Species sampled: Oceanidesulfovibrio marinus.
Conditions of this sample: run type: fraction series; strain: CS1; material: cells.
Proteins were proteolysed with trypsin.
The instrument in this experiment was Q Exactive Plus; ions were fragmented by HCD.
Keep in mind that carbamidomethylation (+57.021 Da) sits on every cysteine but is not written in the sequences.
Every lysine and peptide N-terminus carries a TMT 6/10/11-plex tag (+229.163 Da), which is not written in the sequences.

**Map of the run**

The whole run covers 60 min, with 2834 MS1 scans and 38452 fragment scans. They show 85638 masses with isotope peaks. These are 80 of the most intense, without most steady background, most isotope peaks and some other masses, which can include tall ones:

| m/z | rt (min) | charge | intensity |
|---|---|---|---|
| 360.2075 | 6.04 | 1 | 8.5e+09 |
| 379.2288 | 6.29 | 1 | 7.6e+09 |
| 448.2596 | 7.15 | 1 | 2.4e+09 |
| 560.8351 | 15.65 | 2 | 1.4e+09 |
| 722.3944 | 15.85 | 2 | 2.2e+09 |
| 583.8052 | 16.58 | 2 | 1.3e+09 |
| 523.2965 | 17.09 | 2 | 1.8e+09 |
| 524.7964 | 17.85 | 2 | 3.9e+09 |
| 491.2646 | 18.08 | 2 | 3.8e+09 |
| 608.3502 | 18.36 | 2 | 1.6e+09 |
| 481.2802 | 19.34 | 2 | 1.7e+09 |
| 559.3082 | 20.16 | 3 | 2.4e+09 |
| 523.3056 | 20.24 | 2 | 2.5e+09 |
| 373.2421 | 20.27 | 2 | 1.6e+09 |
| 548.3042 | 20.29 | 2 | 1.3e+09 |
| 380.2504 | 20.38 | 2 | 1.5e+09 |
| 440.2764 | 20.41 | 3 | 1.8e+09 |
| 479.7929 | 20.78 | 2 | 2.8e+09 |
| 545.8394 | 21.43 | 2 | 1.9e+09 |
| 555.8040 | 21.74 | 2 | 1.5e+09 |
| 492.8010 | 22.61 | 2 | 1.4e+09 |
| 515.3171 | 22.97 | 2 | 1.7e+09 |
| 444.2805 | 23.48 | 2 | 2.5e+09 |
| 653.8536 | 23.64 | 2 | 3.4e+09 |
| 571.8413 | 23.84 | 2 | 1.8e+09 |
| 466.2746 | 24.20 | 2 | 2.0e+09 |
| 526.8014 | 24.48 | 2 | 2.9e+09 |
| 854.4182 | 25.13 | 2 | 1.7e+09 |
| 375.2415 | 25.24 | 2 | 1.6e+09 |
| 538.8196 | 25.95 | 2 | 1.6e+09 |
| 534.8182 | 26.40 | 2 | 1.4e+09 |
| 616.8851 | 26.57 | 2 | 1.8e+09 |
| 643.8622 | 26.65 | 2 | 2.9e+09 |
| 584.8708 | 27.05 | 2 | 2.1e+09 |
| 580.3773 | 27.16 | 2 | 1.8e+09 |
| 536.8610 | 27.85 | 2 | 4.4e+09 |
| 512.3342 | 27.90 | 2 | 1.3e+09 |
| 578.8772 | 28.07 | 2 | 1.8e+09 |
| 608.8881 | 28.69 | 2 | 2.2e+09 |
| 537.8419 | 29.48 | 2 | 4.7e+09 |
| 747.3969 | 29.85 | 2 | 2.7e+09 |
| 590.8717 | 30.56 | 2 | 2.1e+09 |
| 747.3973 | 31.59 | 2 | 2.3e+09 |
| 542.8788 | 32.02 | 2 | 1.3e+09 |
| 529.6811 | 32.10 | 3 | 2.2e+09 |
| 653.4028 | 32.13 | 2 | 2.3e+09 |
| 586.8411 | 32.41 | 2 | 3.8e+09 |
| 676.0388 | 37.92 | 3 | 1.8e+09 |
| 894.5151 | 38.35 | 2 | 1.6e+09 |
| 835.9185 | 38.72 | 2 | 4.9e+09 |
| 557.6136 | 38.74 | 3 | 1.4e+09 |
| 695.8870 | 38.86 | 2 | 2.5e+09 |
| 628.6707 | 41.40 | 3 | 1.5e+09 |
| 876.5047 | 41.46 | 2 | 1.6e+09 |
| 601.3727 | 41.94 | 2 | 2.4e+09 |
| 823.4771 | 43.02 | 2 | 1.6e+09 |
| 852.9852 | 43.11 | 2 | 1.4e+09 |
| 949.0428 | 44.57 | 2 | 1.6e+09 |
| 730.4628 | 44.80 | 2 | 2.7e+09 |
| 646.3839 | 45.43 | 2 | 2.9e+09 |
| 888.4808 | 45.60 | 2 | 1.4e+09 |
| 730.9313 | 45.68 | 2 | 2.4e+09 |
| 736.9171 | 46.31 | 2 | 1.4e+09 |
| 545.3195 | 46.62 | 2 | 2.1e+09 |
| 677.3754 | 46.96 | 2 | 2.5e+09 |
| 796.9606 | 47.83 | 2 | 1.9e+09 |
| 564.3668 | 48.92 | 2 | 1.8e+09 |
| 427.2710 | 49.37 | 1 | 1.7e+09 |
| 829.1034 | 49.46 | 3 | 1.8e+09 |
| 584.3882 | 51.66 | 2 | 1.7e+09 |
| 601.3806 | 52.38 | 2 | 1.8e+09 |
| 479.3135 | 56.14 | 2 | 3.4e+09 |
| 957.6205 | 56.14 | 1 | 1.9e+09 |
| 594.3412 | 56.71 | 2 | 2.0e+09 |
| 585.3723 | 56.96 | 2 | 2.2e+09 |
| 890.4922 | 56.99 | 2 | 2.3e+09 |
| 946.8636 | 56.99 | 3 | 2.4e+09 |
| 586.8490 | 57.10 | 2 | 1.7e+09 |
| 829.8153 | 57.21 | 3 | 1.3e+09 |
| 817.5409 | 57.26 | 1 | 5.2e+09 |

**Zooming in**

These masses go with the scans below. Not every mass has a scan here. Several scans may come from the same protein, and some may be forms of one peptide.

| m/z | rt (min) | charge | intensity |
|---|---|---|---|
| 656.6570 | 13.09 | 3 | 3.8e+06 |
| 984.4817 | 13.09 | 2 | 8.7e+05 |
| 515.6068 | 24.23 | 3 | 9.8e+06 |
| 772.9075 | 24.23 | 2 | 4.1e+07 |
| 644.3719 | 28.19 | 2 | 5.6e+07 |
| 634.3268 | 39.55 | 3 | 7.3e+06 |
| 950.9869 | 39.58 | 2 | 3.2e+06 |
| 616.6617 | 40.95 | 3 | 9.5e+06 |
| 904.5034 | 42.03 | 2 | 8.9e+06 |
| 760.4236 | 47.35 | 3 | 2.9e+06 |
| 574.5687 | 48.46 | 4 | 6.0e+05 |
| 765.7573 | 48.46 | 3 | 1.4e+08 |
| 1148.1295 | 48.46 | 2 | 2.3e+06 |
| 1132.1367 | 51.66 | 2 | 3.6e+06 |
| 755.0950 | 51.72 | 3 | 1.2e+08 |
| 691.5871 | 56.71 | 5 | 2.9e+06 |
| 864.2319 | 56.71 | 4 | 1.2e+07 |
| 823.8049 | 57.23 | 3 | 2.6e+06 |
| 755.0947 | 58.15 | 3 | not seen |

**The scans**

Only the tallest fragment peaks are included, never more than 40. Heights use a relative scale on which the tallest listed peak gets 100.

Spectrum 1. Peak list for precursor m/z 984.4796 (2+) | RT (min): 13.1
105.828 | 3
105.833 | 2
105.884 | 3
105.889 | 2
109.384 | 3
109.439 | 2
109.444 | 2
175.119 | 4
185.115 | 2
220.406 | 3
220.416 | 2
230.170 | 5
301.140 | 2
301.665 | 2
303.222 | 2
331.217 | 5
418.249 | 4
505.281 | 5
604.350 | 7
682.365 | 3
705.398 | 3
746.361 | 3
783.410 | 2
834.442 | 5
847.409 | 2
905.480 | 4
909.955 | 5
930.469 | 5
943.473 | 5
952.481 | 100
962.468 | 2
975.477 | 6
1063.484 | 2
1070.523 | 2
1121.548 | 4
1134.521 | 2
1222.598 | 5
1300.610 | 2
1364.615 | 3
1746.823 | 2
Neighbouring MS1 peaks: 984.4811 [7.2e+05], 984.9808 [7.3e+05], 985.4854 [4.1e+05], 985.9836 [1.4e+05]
Shortlist:
1. TSSVTEASETPAQM(+15.99)QR, probability 0.99
From: Repeat domain-containing protein (E8L03_12290, A0ABX6NIZ4)
Fragment assignments:
105.828 | 3 unassigned
105.833 | 2 unassigned
105.884 | 3 unassigned
105.889 | 2 unassigned
109.384 | 3 unassigned
109.439 | 2 unassigned
109.444 | 2 unassigned
175.119 | 4 y1
185.115 | 2 unassigned
220.406 | 3 unassigned
220.416 | 2 unassigned
230.170 | 5 cleaved tag
301.140 | 2 unassigned
301.665 | 2 unassigned
303.222 | 2 a1
331.217 | 5 b1
418.249 | 4 b2
505.281 | 5 b3
604.350 | 7 b4
682.365 | 3 y6-CH4SO
705.398 | 3 b5
746.361 | 3 y6
783.410 | 2 y7-CH4SO
834.442 | 5 b6
847.409 | 2 y7
905.480 | 4 b7
909.955 | 5 unassigned
930.469 | 5 unassigned
943.473 | 5 unassigned
952.481 | 100 prec-CH4SO²⁺
962.468 | 2 unassigned
975.477 | 6 prec-H2O²⁺
1063.484 | 2 y9
1070.523 | 2 y10-CH4SO
1121.548 | 4 b9
1134.521 | 2 y10
1222.598 | 5 b10
1300.610 | 2 y12-CH4SO
1364.615 | 3 y12
1746.823 | 2 unassigned

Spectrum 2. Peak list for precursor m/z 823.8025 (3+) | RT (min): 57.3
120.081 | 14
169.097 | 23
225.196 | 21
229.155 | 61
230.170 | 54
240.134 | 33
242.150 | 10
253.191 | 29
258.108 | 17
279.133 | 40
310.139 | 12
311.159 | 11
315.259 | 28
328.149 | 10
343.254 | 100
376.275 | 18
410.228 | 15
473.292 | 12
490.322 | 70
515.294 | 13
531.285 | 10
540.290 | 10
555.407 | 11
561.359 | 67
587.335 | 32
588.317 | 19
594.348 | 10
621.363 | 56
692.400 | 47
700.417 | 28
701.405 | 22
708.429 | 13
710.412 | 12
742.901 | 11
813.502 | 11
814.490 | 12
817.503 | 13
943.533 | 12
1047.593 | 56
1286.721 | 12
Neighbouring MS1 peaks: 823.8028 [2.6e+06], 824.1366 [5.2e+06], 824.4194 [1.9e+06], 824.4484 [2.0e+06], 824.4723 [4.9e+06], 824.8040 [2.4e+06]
Shortlist:
1. LVLFDTEPAALQEILND(-18.01)K, probability 0.90
From: Amino acid ABC transporter substrate-binding protein (DQK91_17565, A0A6P1ZCS0)
Fragment assignments:
120.081 | 14 imm(F)
169.097 | 23 unassigned
225.196 | 21 unassigned
229.155 | 61 unassigned
230.170 | 54 cleaved tag
240.134 | 33 internal PAA
242.150 | 10 unassigned
253.191 | 29 unassigned
258.108 | 17 unassigned
279.133 | 40 unassigned
310.139 | 12 internal TEP-H2O
311.159 | 11 unassigned
315.259 | 28 a1
328.149 | 10 internal TEP
343.254 | 100 b1
376.275 | 18 y1
410.228 | 15 unassigned
473.292 | 12 y2
490.322 | 70 unassigned
515.294 | 13 unassigned
531.285 | 10 unassigned
540.290 | 10 unassigned
555.407 | 11 b3
561.359 | 67 unassigned
587.335 | 32 y3
588.317 | 19 unassigned
594.348 | 10 unassigned
621.363 | 56 unassigned
692.400 | 47 unassigned
700.417 | 28 y4
701.405 | 22 unassigned
708.429 | 13 unassigned
710.412 | 12 unassigned
742.901 | 11 unassigned
813.502 | 11 y5
814.490 | 12 unassigned
817.503 | 13 b5
943.533 | 12 unassigned
1047.593 | 56 b7
1286.721 | 12 b10

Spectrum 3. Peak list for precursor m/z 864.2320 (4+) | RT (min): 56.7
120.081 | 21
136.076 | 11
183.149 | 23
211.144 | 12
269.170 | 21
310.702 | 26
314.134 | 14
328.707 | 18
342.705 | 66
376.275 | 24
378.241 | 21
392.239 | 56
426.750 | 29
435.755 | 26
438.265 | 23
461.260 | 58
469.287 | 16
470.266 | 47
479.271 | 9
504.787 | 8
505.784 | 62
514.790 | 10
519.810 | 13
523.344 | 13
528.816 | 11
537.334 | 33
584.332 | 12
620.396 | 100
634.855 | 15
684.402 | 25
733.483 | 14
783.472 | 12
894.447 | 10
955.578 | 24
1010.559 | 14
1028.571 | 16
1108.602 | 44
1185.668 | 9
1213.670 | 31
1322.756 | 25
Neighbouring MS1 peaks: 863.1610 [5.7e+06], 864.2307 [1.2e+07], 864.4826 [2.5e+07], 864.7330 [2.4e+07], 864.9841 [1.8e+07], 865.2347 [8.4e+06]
Shortlist:
1. AHVFVSSAPLPAFQAIEHPDTLYLPFK, probability 0.99
From: Amino acid ABC transporter substrate-binding protein (DQK91_17565, A0A6P1ZCS0)
Fragment assignments:
120.081 | 21 imm(F)
136.076 | 11 imm(Y)
183.149 | 23 internal PL-CO
211.144 | 12 internal PL
269.170 | 21 b3²⁺
310.702 | 26 y3²⁺
314.134 | 14 internal PDT
328.707 | 18 unassigned
342.705 | 66 b4²⁺
376.275 | 24 y1
378.241 | 21 unassigned
392.239 | 56 b5²⁺
426.750 | 29 b6-H2O²⁺
435.755 | 26 b6²⁺
438.265 | 23 b2
461.260 | 58 unassigned
469.287 | 16 unassigned
470.266 | 47 b7-H2O²⁺
479.271 | 9 b7²⁺
504.787 | 8 unassigned
505.784 | 62 b8-H2O²⁺
514.790 | 10 b8²⁺
519.810 | 13 unassigned
523.344 | 13 y2
528.816 | 11 unassigned
537.334 | 33 b3
584.332 | 12 unassigned
620.396 | 100 y3
634.855 | 15 unassigned
684.402 | 25 b4
733.483 | 14 y4
783.472 | 12 b5
894.447 | 10 unassigned
955.578 | 24 unassigned
1010.559 | 14 b8-H2O
1028.571 | 16 b8
1108.602 | 44 y17²⁺
1185.668 | 9 unassigned
1213.670 | 31 y19²⁺
1322.756 | 25 y9

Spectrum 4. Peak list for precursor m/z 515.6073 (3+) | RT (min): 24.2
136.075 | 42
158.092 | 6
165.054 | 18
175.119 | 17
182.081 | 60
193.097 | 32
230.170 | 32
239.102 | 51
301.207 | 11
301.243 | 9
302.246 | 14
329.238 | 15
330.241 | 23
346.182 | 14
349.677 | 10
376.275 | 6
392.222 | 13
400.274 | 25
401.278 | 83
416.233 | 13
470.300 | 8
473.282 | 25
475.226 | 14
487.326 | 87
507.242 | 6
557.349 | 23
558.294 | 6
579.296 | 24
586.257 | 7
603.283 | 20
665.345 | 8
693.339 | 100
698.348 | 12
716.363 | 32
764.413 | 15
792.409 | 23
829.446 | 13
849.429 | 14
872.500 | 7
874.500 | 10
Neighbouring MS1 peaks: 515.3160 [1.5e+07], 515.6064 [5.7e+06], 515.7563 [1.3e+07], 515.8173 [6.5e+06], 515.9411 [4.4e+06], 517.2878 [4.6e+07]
Shortlist:
1. APCGTLLQEGNR, probability 0.99
From: Repeat domain-containing protein (E8L03_12290, A0ABX6NIZ4)
Fragment assignments:
136.075 | 42 unassigned
158.092 | 6 y1-NH3
165.054 | 18 unassigned
175.119 | 17 y1
182.081 | 60 unassigned
193.097 | 32 unassigned
230.170 | 32 cleaved tag
239.102 | 51 unassigned
301.207 | 11 b1
301.243 | 9 unassigned
302.246 | 14 unassigned
329.238 | 15 unassigned
330.241 | 23 unassigned
346.182 | 14 y3
349.677 | 10 unassigned
376.275 | 6 unassigned
392.222 | 13 unassigned
400.274 | 25 unassigned
401.278 | 83 unassigned
416.233 | 13 unassigned
470.300 | 8 unassigned
473.282 | 25 unassigned
475.226 | 14 y4
487.326 | 87 unassigned
507.242 | 6 unassigned
557.349 | 23 unassigned
558.294 | 6 b3
579.296 | 24 unassigned
586.257 | 7 y5-NH3
603.283 | 20 y5
665.345 | 8 unassigned
693.339 | 100 unassigned
698.348 | 12 b5-H2O
716.363 | 32 b5
764.413 | 15 unassigned
792.409 | 23 unassigned
829.446 | 13 b6
849.429 | 14 unassigned
872.500 | 7 unassigned
874.500 | 10 unassigned

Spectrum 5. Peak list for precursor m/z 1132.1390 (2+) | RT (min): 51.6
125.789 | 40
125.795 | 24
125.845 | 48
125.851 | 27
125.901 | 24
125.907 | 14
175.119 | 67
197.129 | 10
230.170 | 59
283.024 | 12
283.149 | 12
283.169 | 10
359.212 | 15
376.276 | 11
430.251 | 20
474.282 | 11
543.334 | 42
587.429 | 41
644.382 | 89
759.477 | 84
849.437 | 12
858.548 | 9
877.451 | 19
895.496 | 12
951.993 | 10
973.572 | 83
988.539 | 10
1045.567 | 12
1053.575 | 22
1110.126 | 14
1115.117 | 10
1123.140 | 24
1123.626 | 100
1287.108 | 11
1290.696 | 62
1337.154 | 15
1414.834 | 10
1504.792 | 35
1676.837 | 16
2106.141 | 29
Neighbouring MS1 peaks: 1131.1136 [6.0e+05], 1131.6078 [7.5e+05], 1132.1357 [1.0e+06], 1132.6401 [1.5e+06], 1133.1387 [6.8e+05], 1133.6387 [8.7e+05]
Shortlist:
1. KGDVDTLNIFNNWIR, probability 0.99
From: Amino acid ABC transporter substrate-binding protein (DQK91_17565, A0A6P1ZCS0)
Fragment assignments:
125.789 | 40 unassigned
125.795 | 24 unassigned
125.845 | 48 unassigned
125.851 | 27 unassigned
125.901 | 24 unassigned
125.907 | 14 unassigned
175.119 | 67 y1
197.129 | 10 unassigned
230.170 | 59 cleaved tag
283.024 | 12 unassigned
283.149 | 12 unassigned
283.169 | 10 unassigned
359.212 | 15 unassigned
376.276 | 11 unassigned
430.251 | 20 unassigned
474.282 | 11 y3
543.334 | 42 unassigned
587.429 | 41 b1
644.382 | 89 unassigned
759.477 | 84 b3
849.437 | 12 y6
858.548 | 9 b4
877.451 | 19 unassigned
895.496 | 12 b12²⁺
951.993 | 10 unassigned
973.572 | 83 b5
988.539 | 10 b13²⁺
1045.567 | 12 unassigned
1053.575 | 22 unassigned
1110.126 | 14 unassigned
1115.117 | 10 unassigned
1123.140 | 24 unassigned
1123.626 | 100 prec-NH3²⁺
1287.108 | 11 unassigned
1290.696 | 62 y10
1337.154 | 15 unassigned
1414.834 | 10 b9
1504.792 | 35 y12
1676.837 | 16 y14
2106.141 | 29 unassigned

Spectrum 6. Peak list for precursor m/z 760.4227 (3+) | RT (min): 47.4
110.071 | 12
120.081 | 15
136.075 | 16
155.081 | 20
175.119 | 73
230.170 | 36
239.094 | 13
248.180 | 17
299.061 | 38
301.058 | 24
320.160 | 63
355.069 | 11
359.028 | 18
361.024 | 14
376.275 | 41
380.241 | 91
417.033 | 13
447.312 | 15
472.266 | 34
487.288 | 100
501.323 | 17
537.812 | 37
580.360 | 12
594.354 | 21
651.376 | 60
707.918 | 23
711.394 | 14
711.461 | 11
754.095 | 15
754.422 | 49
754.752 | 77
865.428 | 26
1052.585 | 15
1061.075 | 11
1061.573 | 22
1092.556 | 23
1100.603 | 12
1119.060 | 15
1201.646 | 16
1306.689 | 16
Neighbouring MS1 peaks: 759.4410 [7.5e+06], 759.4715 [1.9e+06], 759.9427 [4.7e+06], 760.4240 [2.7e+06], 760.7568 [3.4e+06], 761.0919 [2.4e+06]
Against scan 5, the neutral mass is about 15.98 Da heavier. Recurring here: that scan's y1. Moved by the same mass: that scan's y6 to 865.428, y10 to 1306.689.
Shortlist:
1. KGDVDTLNIFNNW(+15.99)IR, probability 0.70
2. none of these, probability 0.30
From: Amino acid ABC transporter substrate-binding protein (DQK91_17565, A0A6P1ZCS0), if the peptide is right
Fragment assignments:
110.071 | 12 unassigned
120.081 | 15 imm(F)
136.075 | 16 unassigned
155.081 | 20 unassigned
175.119 | 73 y1
230.170 | 36 cleaved tag
239.094 | 13 unassigned
248.180 | 17 unassigned
299.061 | 38 unassigned
301.058 | 24 unassigned
320.160 | 63 unassigned
355.069 | 11 unassigned
359.028 | 18 unassigned
361.024 | 14 unassigned
376.275 | 41 unassigned
380.241 | 91 b3²⁺
417.033 | 13 unassigned
447.312 | 15 unassigned
472.266 | 34 y3-H2O
487.288 | 100 b5²⁺
501.323 | 17 unassigned
537.812 | 37 b6²⁺
580.360 | 12 unassigned
594.354 | 21 b7²⁺
651.376 | 60 b8²⁺
707.918 | 23 b9²⁺
711.394 | 14 unassigned
711.461 | 11 unassigned
754.095 | 15 unassigned
754.422 | 49 prec-H2O³⁺
754.752 | 77 prec-NH3³⁺
865.428 | 26 y6
1052.585 | 15 unassigned
1061.075 | 11 unassigned
1061.573 | 22 unassigned
1092.556 | 23 y8
1100.603 | 12 unassigned
1119.060 | 15 unassigned
1201.646 | 16 unassigned
1306.689 | 16 y10

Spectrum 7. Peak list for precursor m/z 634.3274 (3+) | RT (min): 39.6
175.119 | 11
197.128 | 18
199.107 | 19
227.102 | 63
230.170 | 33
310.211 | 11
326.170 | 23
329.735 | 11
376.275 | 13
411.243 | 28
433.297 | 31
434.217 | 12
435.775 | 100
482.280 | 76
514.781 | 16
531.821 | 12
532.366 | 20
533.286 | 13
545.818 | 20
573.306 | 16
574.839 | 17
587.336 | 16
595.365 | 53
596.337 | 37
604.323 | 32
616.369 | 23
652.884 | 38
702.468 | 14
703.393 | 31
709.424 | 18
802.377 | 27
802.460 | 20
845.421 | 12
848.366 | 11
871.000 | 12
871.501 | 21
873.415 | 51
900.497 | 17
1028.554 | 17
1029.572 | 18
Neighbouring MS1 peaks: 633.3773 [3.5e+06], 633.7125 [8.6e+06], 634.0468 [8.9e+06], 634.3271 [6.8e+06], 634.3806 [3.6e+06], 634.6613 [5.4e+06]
Shortlist:
1. DLN(+0.98)GDGAPEVVAVMQR, probability 0.95
From: Repeat domain-containing protein (E8L03_12290, A0ABX6NIZ4)
Fragment assignments:
175.119 | 11 y1
197.128 | 18 unassigned
199.107 | 19 unassigned
227.102 | 63 unassigned
230.170 | 33 cleaved tag
310.211 | 11 unassigned
326.170 | 23 internal PEV
329.735 | 11 unassigned
376.275 | 13 unassigned
411.243 | 28 unassigned
433.297 | 31 unassigned
434.217 | 12 y3
435.775 | 100 unassigned
482.280 | 76 unassigned
514.781 | 16 y9²⁺
531.821 | 12 unassigned
532.366 | 20 unassigned
533.286 | 13 y4
545.818 | 20 unassigned
573.306 | 16 b3
574.839 | 17 unassigned
587.336 | 16 unassigned
595.365 | 53 unassigned
596.337 | 37 unassigned
604.323 | 32 y5
616.369 | 23 unassigned
652.884 | 38 unassigned
702.468 | 14 unassigned
703.393 | 31 y6
709.424 | 18 unassigned
802.377 | 27 b6
802.460 | 20 y7
845.421 | 12 a7
848.366 | 11 unassigned
871.000 | 12 unassigned
871.501 | 21 unassigned
873.415 | 51 b7
900.497 | 17 unassigned
1028.554 | 17 y9
1029.572 | 18 unassigned

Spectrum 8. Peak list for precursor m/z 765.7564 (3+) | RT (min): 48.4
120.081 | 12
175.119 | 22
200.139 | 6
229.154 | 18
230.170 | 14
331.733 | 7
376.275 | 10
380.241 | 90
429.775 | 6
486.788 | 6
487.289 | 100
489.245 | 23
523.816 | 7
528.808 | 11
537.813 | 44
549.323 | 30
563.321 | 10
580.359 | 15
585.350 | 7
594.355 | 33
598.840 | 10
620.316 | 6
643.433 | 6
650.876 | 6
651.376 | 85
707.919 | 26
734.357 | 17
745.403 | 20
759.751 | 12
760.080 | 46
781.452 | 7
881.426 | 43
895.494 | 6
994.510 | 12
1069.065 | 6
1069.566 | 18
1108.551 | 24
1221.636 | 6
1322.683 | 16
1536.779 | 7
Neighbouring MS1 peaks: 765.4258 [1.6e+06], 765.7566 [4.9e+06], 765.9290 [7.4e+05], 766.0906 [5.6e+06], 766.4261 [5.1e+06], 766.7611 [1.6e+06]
Relative to scan 5, this peptide measures about 31.98 Da heavier. The peaks in common include that scan's b12²⁺ and y1. Moved by the same mass: scan 5's y6 to 881.426, y10 to 1322.683, y12 to 1536.779.
Shortlist:
1. KGDVDTLNIFNNW(+31.99)IR, probability 0.90
From: Amino acid ABC transporter substrate-binding protein (DQK91_17565, A0A6P1ZCS0)
Fragment assignments:
120.081 | 12 imm(F)
175.119 | 22 y1
200.139 | 6 unassigned
229.154 | 18 unassigned
230.170 | 14 cleaved tag
331.733 | 7 unassigned
376.275 | 10 unassigned
380.241 | 90 b3²⁺
429.775 | 6 b4²⁺
486.788 | 6 unassigned
487.289 | 100 b5²⁺
489.245 | 23 y3-NH3
523.816 | 7 unassigned
528.808 | 11 b6-H2O²⁺
537.813 | 44 b6²⁺
549.323 | 30 unassigned
563.321 | 10 unassigned
580.359 | 15 unassigned
585.350 | 7 b7-H2O²⁺
594.355 | 33 b7²⁺
598.840 | 10 unassigned
620.316 | 6 y4
643.433 | 6 unassigned
650.876 | 6 unassigned
651.376 | 85 b8²⁺
707.919 | 26 b9²⁺
734.357 | 17 y5
745.403 | 20 unassigned
759.751 | 12 prec-H2O³⁺
760.080 | 46 prec-NH3³⁺
781.452 | 7 b10²⁺
881.426 | 43 y6
895.494 | 6 b12²⁺
994.510 | 12 y7
1069.065 | 6 unassigned
1069.566 | 18 unassigned
1108.551 | 24 y8
1221.636 | 6 y9
1322.683 | 16 y10
1536.779 | 7 y12

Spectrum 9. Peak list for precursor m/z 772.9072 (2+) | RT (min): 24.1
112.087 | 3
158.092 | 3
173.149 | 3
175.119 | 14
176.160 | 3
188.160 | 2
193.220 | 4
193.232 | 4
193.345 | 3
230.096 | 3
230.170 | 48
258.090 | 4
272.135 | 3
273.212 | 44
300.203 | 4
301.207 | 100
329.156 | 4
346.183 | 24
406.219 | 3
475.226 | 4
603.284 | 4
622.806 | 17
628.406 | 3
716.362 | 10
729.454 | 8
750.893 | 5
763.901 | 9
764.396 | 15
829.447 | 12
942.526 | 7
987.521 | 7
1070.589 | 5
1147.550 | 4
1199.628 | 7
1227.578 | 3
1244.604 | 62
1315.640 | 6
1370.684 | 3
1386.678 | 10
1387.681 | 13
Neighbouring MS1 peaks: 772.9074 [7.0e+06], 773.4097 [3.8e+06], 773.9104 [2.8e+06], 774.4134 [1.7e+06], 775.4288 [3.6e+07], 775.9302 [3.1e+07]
Same neutral mass as scan 4, at another charge and at about the same time. Shared peaks include that scan's b1, b5, b6, y1, y3, y4 and y5.
Shortlist:
1. APCGTLLQEGNR, probability 0.99
From: Repeat domain-containing protein (E8L03_12290, A0ABX6NIZ4)
Fragment assignments:
112.087 | 3 imm(R-NH3)
158.092 | 3 y1-NH3
173.149 | 3 unassigned
175.119 | 14 y1
176.160 | 3 unassigned
188.160 | 2 unassigned
193.220 | 4 unassigned
193.232 | 4 unassigned
193.345 | 3 unassigned
230.096 | 3 internal PC-CO
230.170 | 48 cleaved tag
258.090 | 4 internal PC
272.135 | 3 y2-NH3
273.212 | 44 a1
300.203 | 4 unassigned
301.207 | 100 b1
329.156 | 4 y3-NH3
346.183 | 24 y3
406.219 | 3 unassigned
475.226 | 4 y4
603.284 | 4 y5
622.806 | 17 y11²⁺
628.406 | 3 unassigned
716.362 | 10 b5
729.454 | 8 unassigned
750.893 | 5 unassigned
763.901 | 9 prec-H2O²⁺
764.396 | 15 prec-NH3²⁺
829.447 | 12 b6
942.526 | 7 b7
987.521 | 7 y9
1070.589 | 5 b8
1147.550 | 4 y10
1199.628 | 7 b9
1227.578 | 3 y11-NH3
1244.604 | 62 y11
1315.640 | 6 unassigned
1370.684 | 3 b11
1386.678 | 10 unassigned
1387.681 | 13 unassigned

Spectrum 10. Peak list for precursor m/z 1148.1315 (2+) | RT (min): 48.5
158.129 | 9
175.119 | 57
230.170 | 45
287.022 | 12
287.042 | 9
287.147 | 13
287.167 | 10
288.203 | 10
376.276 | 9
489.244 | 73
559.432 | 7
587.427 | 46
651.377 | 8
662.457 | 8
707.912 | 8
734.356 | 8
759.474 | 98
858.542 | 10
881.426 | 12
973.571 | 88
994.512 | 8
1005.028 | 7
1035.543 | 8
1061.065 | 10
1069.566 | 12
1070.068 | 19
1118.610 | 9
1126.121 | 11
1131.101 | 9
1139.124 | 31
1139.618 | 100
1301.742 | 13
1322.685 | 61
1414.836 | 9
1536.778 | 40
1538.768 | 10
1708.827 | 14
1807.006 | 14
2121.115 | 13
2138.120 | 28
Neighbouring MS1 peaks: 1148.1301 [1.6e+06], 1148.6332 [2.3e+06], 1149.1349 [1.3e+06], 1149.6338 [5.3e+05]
Same neutral mass as scan 8, at another charge and at about the same time. The peaks in common include that scan's b8²⁺, b9²⁺, y1, y5, y6, y7, y10 and y12.
Shortlist:
1. KGDVDTLNIFNNW(+31.99)IR, probability 0.85
2. none of these, probability 0.15
From: Amino acid ABC transporter substrate-binding protein (DQK91_17565, A0A6P1ZCS0)
Fragment assignments:
158.129 | 9 unassigned
175.119 | 57 y1
230.170 | 45 cleaved tag
287.022 | 12 unassigned
287.042 | 9 unassigned
287.147 | 13 unassigned
287.167 | 10 unassigned
288.203 | 10 y2
376.276 | 9 unassigned
489.244 | 73 y3-NH3
559.432 | 7 a1
587.427 | 46 b1
651.377 | 8 b8²⁺
662.457 | 8 unassigned
707.912 | 8 b9²⁺
734.356 | 8 y5
759.474 | 98 b3
858.542 | 10 b4
881.426 | 12 y6
973.571 | 88 b5
994.512 | 8 y7
1005.028 | 7 unassigned
1035.543 | 8 unassigned
1061.065 | 10 b14²⁺
1069.566 | 12 unassigned
1070.068 | 19 unassigned
1118.610 | 9 unassigned
1126.121 | 11 unassigned
1131.101 | 9 unassigned
1139.124 | 31 prec-H2O²⁺
1139.618 | 100 prec-NH3²⁺
1301.742 | 13 b8
1322.685 | 61 y10
1414.836 | 9 b9
1536.778 | 40 y12
1538.768 | 10 unassigned
1708.827 | 14 y14
1807.006 | 14 unassigned
2121.115 | 13 unassigned
2138.120 | 28 unassigned

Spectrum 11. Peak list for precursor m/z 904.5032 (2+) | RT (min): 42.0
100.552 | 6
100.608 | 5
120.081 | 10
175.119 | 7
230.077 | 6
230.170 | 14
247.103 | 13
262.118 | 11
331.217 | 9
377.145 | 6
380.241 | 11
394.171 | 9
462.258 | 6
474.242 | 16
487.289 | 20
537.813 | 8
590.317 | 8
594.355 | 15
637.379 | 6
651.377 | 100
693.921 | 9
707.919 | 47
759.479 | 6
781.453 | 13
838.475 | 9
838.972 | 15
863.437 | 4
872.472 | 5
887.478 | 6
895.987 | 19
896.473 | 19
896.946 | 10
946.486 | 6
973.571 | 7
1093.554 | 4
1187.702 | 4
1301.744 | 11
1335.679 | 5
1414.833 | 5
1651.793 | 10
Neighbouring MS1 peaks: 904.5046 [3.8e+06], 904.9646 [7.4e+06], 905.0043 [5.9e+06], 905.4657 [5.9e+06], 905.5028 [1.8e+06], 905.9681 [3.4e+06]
Against scan 5, the neutral mass is about 455.27 Da lighter. Shared peaks include that scan's b3, b5 and b9. Moved by the same mass: scan 5's y6 to 394.171 (y3 here).
Shortlist:
1. KGDVDTLNIFNN, probability 0.99
From: Amino acid ABC transporter substrate-binding protein (DQK91_17565, A0A6P1ZCS0)
Fragment assignments:
100.552 | 6 unassigned
100.608 | 5 unassigned
120.081 | 10 imm(F)
175.119 | 7 unassigned
230.077 | 6 y2-NH3
230.170 | 14 cleaved tag
247.103 | 13 y2
262.118 | 11 internal FN
331.217 | 9 unassigned
377.145 | 6 y3-NH3
380.241 | 11 unassigned
394.171 | 9 y3
462.258 | 6 unassigned
474.242 | 16 unassigned
487.289 | 20 unassigned
537.813 | 8 b6²⁺
590.317 | 8 unassigned
594.355 | 15 b7²⁺
637.379 | 6 unassigned
651.377 | 100 b8²⁺
693.921 | 9 unassigned
707.919 | 47 b9²⁺
759.479 | 6 b3
781.453 | 13 b10²⁺
838.475 | 9 b11²⁺
838.972 | 15 b11²⁺+i
863.437 | 4 unassigned
872.472 | 5 unassigned
887.478 | 6 unassigned
895.987 | 19 prec-NH3²⁺
896.473 | 19 unassigned
896.946 | 10 unassigned
946.486 | 6 unassigned
973.571 | 7 b5
1093.554 | 4 unassigned
1187.702 | 4 b7
1301.744 | 11 b8
1335.679 | 5 unassigned
1414.833 | 5 b9
1651.793 | 10 unassigned

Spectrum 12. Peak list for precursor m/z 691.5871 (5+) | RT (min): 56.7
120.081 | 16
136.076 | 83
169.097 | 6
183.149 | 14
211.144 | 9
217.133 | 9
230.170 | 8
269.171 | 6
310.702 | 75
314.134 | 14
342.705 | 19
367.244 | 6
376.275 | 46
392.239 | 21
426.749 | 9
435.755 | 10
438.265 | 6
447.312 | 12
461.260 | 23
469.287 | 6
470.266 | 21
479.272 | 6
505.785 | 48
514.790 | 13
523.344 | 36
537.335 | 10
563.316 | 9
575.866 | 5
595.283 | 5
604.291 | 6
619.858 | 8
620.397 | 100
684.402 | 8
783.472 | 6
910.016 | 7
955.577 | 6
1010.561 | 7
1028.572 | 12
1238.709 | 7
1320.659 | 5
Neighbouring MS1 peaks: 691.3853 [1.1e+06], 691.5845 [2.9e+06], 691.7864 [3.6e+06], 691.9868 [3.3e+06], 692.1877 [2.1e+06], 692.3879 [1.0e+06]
The same neutral mass as scan 3, in a different charge state and at about the same time. Recurring here: scan 3's b6²⁺, b7²⁺, b8, b8²⁺, y1, y2, y3 and y3²⁺.
Shortlist:
1. AHVFVSSAPLPAFQAIEHPDTLYLPFK, probability 0.99
From: Amino acid ABC transporter substrate-binding protein (DQK91_17565, A0A6P1ZCS0)
Fragment assignments:
120.081 | 16 imm(F)
136.076 | 83 imm(Y)
169.097 | 6 internal AP
183.149 | 14 internal PL-CO
211.144 | 9 internal PL
217.133 | 9 unassigned
230.170 | 8 cleaved tag
269.171 | 6 b3²⁺
310.702 | 75 y3²⁺
314.134 | 14 internal PDT
342.705 | 19 b4²⁺
367.244 | 6 y4²⁺
376.275 | 46 y1
392.239 | 21 b5²⁺
426.749 | 9 b6-H2O²⁺
435.755 | 10 b6²⁺
438.265 | 6 b2
447.312 | 12 unassigned
461.260 | 23 unassigned
469.287 | 6 unassigned
470.266 | 21 b7-H2O²⁺
479.272 | 6 b7²⁺
505.785 | 48 b8-H2O²⁺
514.790 | 13 b8²⁺
523.344 | 36 y2
537.335 | 10 b3
563.316 | 9 b9²⁺
575.866 | 5 unassigned
595.283 | 5 unassigned
604.291 | 6 unassigned
619.858 | 8 b10²⁺
620.397 | 100 y3
684.402 | 8 b4
783.472 | 6 b5
910.016 | 7 unassigned
955.577 | 6 unassigned
1010.561 | 7 b8-H2O
1028.572 | 12 b8
1238.709 | 7 b10
1320.659 | 5 unassigned

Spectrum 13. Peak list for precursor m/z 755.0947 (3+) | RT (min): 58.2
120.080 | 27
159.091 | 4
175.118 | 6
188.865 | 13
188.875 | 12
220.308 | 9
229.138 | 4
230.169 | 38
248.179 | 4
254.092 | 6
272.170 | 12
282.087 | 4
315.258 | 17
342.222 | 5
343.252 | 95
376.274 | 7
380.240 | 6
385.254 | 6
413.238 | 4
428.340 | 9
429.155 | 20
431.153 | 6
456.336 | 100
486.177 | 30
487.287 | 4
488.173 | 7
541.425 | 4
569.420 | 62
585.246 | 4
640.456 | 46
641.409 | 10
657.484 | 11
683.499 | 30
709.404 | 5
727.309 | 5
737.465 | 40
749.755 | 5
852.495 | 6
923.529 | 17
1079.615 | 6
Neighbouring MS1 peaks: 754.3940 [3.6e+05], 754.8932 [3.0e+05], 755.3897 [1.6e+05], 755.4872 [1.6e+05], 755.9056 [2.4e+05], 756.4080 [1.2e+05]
Relative to scan 8, the neutral mass is about 31.99 Da lighter. The peaks in common include that scan's b3²⁺, b5²⁺ and y1.
Shortlist:
1. KGDVDTLNIFNNWIR, probability 0.60
2. none of these, probability 0.40
From: Amino acid ABC transporter substrate-binding protein (DQK91_17565, A0A6P1ZCS0), if the peptide is right
Fragment assignments:
120.080 | 27 imm(F)
159.091 | 4 imm(W)
175.118 | 6 y1
188.865 | 13 unassigned
188.875 | 12 unassigned
220.308 | 9 unassigned
229.138 | 4 unassigned
230.169 | 38 cleaved tag
248.179 | 4 unassigned
254.092 | 6 unassigned
272.170 | 12 unassigned
282.087 | 4 unassigned
315.258 | 17 unassigned
342.222 | 5 unassigned
343.252 | 95 unassigned
376.274 | 7 unassigned
380.240 | 6 b3²⁺
385.254 | 6 unassigned
413.238 | 4 unassigned
428.340 | 9 unassigned
429.155 | 20 unassigned
431.153 | 6 unassigned
456.336 | 100 unassigned
486.177 | 30 unassigned
487.287 | 4 b5²⁺
488.173 | 7 unassigned
541.425 | 4 unassigned
569.420 | 62 unassigned
585.246 | 4 unassigned
640.456 | 46 unassigned
641.409 | 10 unassigned
657.484 | 11 unassigned
683.499 | 30 unassigned
709.404 | 5 unassigned
727.309 | 5 unassigned
737.465 | 40 unassigned
749.755 | 5 unassigned
852.495 | 6 unassigned
923.529 | 17 unassigned
1079.615 | 6 unassigned

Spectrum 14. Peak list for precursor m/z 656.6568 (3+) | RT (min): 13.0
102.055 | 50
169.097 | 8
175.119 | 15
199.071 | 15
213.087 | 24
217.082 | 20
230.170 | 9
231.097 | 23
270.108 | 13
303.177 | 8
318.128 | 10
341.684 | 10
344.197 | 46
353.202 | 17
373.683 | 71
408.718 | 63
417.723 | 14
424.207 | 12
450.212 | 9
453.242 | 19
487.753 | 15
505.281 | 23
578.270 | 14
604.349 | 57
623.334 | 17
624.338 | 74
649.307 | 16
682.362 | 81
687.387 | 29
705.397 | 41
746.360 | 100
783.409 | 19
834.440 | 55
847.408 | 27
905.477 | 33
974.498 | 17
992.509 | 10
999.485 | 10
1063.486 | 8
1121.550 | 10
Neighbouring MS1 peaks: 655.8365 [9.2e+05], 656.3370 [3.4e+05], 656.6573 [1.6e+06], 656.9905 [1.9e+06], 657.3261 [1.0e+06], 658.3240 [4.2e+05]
The same neutral mass as scan 1, at another charge and at about the same time. The peaks in common include scan 1's b5, b6, b7, b9, y1, y6, y7 and y9.
Shortlist:
1. TSSVTEASETPAQM(+15.99)QR, probability 0.99
From: Repeat domain-containing protein (E8L03_12290, A0ABX6NIZ4)
Fragment assignments:
102.055 | 50 imm(E)
169.097 | 8 internal PA
175.119 | 15 y1
199.071 | 15 internal SE-H2O
213.087 | 24 internal TE-H2O
217.082 | 20 internal SE
230.170 | 9 cleaved tag
231.097 | 23 internal TE
270.108 | 13 unassigned
303.177 | 8 y2
318.128 | 10 internal SET
341.684 | 10 y6-CH4SO²⁺
344.197 | 46 unassigned
353.202 | 17 unassigned
373.683 | 71 y6²⁺
408.718 | 63 unassigned
417.723 | 14 unassigned
424.207 | 12 y7²⁺
450.212 | 9 y3
453.242 | 19 unassigned
487.753 | 15 unassigned
505.281 | 23 b3
578.270 | 14 y4
604.349 | 57 b4
623.334 | 17 unassigned
624.338 | 74 unassigned
649.307 | 16 y5
682.362 | 81 y6-CH4SO
687.387 | 29 b5-H2O
705.397 | 41 b5
746.360 | 100 y6
783.409 | 19 y7-CH4SO
834.440 | 55 b6
847.408 | 27 y7
905.477 | 33 b7
974.498 | 17 b8-H2O
992.509 | 10 b8
999.485 | 10 y9-CH4SO
1063.486 | 8 y9
1121.550 | 10 b9

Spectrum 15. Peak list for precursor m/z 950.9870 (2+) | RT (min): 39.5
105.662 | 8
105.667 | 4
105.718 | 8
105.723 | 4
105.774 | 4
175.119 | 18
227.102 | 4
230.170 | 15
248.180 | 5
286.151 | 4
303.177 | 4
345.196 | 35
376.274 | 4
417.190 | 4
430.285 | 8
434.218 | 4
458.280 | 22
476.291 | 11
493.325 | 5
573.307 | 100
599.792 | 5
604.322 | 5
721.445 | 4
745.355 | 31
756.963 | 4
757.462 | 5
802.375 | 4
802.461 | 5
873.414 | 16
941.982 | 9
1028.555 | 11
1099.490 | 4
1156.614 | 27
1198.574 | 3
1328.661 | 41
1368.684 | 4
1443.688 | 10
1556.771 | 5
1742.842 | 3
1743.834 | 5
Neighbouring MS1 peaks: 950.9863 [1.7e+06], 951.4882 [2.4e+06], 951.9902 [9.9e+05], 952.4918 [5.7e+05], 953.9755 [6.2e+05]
Same neutral mass as scan 7, at another charge and at about the same time. The peaks in common include that scan's b3, b6, b7, y1, y3, y5, y7 and y9.
Shortlist:
1. DLN(+0.98)GDGAPEVVAVMQR, probability 0.99
From: Repeat domain-containing protein (E8L03_12290, A0ABX6NIZ4)
Fragment assignments:
105.662 | 8 unassigned
105.667 | 4 unassigned
105.718 | 8 unassigned
105.723 | 4 unassigned
105.774 | 4 unassigned
175.119 | 18 y1
227.102 | 4 internal PE
230.170 | 15 cleaved tag
248.180 | 5 unassigned
286.151 | 4 y2-NH3
303.177 | 4 y2
345.196 | 35 b1
376.274 | 4 unassigned
417.190 | 4 y3-NH3
430.285 | 8 a2
434.218 | 4 y3
458.280 | 22 b2
476.291 | 11 unassigned
493.325 | 5 unassigned
573.307 | 100 b3
599.792 | 5 unassigned
604.322 | 5 y5
721.445 | 4 unassigned
745.355 | 31 b5
756.963 | 4 unassigned
757.462 | 5 unassigned
802.375 | 4 b6
802.461 | 5 y7
873.414 | 16 b7
941.982 | 9 prec-H2O²⁺
1028.555 | 11 y9
1099.490 | 4 unassigned
1156.614 | 27 y11
1198.574 | 3 b10
1328.661 | 41 y13
1368.684 | 4 b12
1443.688 | 10 y14
1556.771 | 5 y15
1742.842 | 3 unassigned
1743.834 | 5 unassigned

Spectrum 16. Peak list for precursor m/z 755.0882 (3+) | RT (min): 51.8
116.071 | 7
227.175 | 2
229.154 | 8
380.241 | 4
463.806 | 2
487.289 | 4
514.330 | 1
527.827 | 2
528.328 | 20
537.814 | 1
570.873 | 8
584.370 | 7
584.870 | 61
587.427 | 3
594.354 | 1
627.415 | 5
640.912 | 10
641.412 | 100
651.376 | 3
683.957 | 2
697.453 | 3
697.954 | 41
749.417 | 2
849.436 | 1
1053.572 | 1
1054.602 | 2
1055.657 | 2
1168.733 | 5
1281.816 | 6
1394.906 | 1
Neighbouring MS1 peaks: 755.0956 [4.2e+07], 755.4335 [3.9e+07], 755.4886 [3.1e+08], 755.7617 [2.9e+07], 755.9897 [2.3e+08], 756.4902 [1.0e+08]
Relative to scan 8, the neutral mass is about 32.00 Da lighter. Shared peaks include that scan's b3²⁺, b5²⁺, b6²⁺, b7²⁺ and b8²⁺. Moved by the same mass: scan 8's y6 to 849.436.
Shortlist:
1. KGDVDTLNIFNNWIR, probability 0.90
From: Amino acid ABC transporter substrate-binding protein (DQK91_17565, A0A6P1ZCS0)
Fragment assignments:
116.071 | 7 unassigned
227.175 | 2 unassigned
229.154 | 8 unassigned
380.241 | 4 b3²⁺
463.806 | 2 unassigned
487.289 | 4 b5²⁺
514.330 | 1 unassigned
527.827 | 2 unassigned
528.328 | 20 unassigned
537.814 | 1 b6²⁺
570.873 | 8 unassigned
584.370 | 7 unassigned
584.870 | 61 unassigned
587.427 | 3 b1
594.354 | 1 b7²⁺
627.415 | 5 unassigned
640.912 | 10 unassigned
641.412 | 100 unassigned
651.376 | 3 b8²⁺
683.957 | 2 unassigned
697.453 | 3 unassigned
697.954 | 41 unassigned
749.417 | 2 prec-NH3³⁺
849.436 | 1 y6
1053.572 | 1 unassigned
1054.602 | 2 unassigned
1055.657 | 2 unassigned
1168.733 | 5 unassigned
1281.816 | 6 unassigned
1394.906 | 1 unassigned

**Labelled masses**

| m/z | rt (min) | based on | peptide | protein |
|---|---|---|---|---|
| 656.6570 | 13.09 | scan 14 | TSSVTEASETPAQM(+15.99)QR | Repeat domain-containing protein (A0ABX6NIZ4) |
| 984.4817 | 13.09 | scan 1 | TSSVTEASETPAQM(+15.99)QR | Repeat domain-containing protein (A0ABX6NIZ4) |
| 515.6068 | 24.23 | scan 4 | APCGTLLQEGNR | Repeat domain-containing protein (A0ABX6NIZ4) |
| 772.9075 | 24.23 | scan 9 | APCGTLLQEGNR | Repeat domain-containing protein (A0ABX6NIZ4) |
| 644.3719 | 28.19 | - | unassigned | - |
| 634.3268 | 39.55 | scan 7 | DLN(+0.98)GDGAPEVVAVMQR | Repeat domain-containing protein (A0ABX6NIZ4) |
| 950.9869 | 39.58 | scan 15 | DLN(+0.98)GDGAPEVVAVMQR | Repeat domain-containing protein (A0ABX6NIZ4) |
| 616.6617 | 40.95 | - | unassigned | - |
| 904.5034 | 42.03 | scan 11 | KGDVDTLNIFNN | Amino acid ABC transporter substrate-binding protein (A0A6P1ZCS0) |
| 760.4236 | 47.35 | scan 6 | KGDVDTLNIFNNW(+15.99)IR (uncertain) | Amino acid ABC transporter substrate-binding protein (A0A6P1ZCS0), if the peptide is right |
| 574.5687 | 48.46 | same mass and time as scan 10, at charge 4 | KGDVDTLNIFNNW(+31.99)IR | Amino acid ABC transporter substrate-binding protein (A0A6P1ZCS0) |
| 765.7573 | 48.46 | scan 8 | KGDVDTLNIFNNW(+31.99)IR | Amino acid ABC transporter substrate-binding protein (A0A6P1ZCS0) |
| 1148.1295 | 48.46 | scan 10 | KGDVDTLNIFNNW(+31.99)IR | Amino acid ABC transporter substrate-binding protein (A0A6P1ZCS0) |
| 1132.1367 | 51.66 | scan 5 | KGDVDTLNIFNNWIR | Amino acid ABC transporter substrate-binding protein (A0A6P1ZCS0) |
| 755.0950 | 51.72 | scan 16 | KGDVDTLNIFNNWIR | Amino acid ABC transporter substrate-binding protein (A0A6P1ZCS0) |
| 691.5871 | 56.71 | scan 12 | AHVFVSSAPLPAFQAIEHPDTLYLPFK | Amino acid ABC transporter substrate-binding protein (A0A6P1ZCS0) |
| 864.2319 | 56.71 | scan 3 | AHVFVSSAPLPAFQAIEHPDTLYLPFK | Amino acid ABC transporter substrate-binding protein (A0A6P1ZCS0) |
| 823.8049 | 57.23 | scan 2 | LVLFDTEPAALQEILND(-18.01)K | Amino acid ABC transporter substrate-binding protein (A0A6P1ZCS0) |
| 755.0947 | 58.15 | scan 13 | KGDVDTLNIFNNWIR (uncertain) | Amino acid ABC transporter substrate-binding protein (A0A6P1ZCS0), if the peptide is right |

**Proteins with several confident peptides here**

- Scans 1, 4, 7, 9, 14 and 15: 3 peptides of Repeat domain-containing protein (E8L03_12290, A0ABX6NIZ4). These scans cover residues 27-38, 398-413 and 462-477 of its 588 residues.
- Scans 2, 3, 5, 8, 10, 11, 12 and 16: 4 peptides of Amino acid ABC transporter substrate-binding protein (DQK91_17565, A0A6P1ZCS0). These scans cover residues 179-223 and 237-251 of its 277 residues. Scans 6 and 13 may belong here too.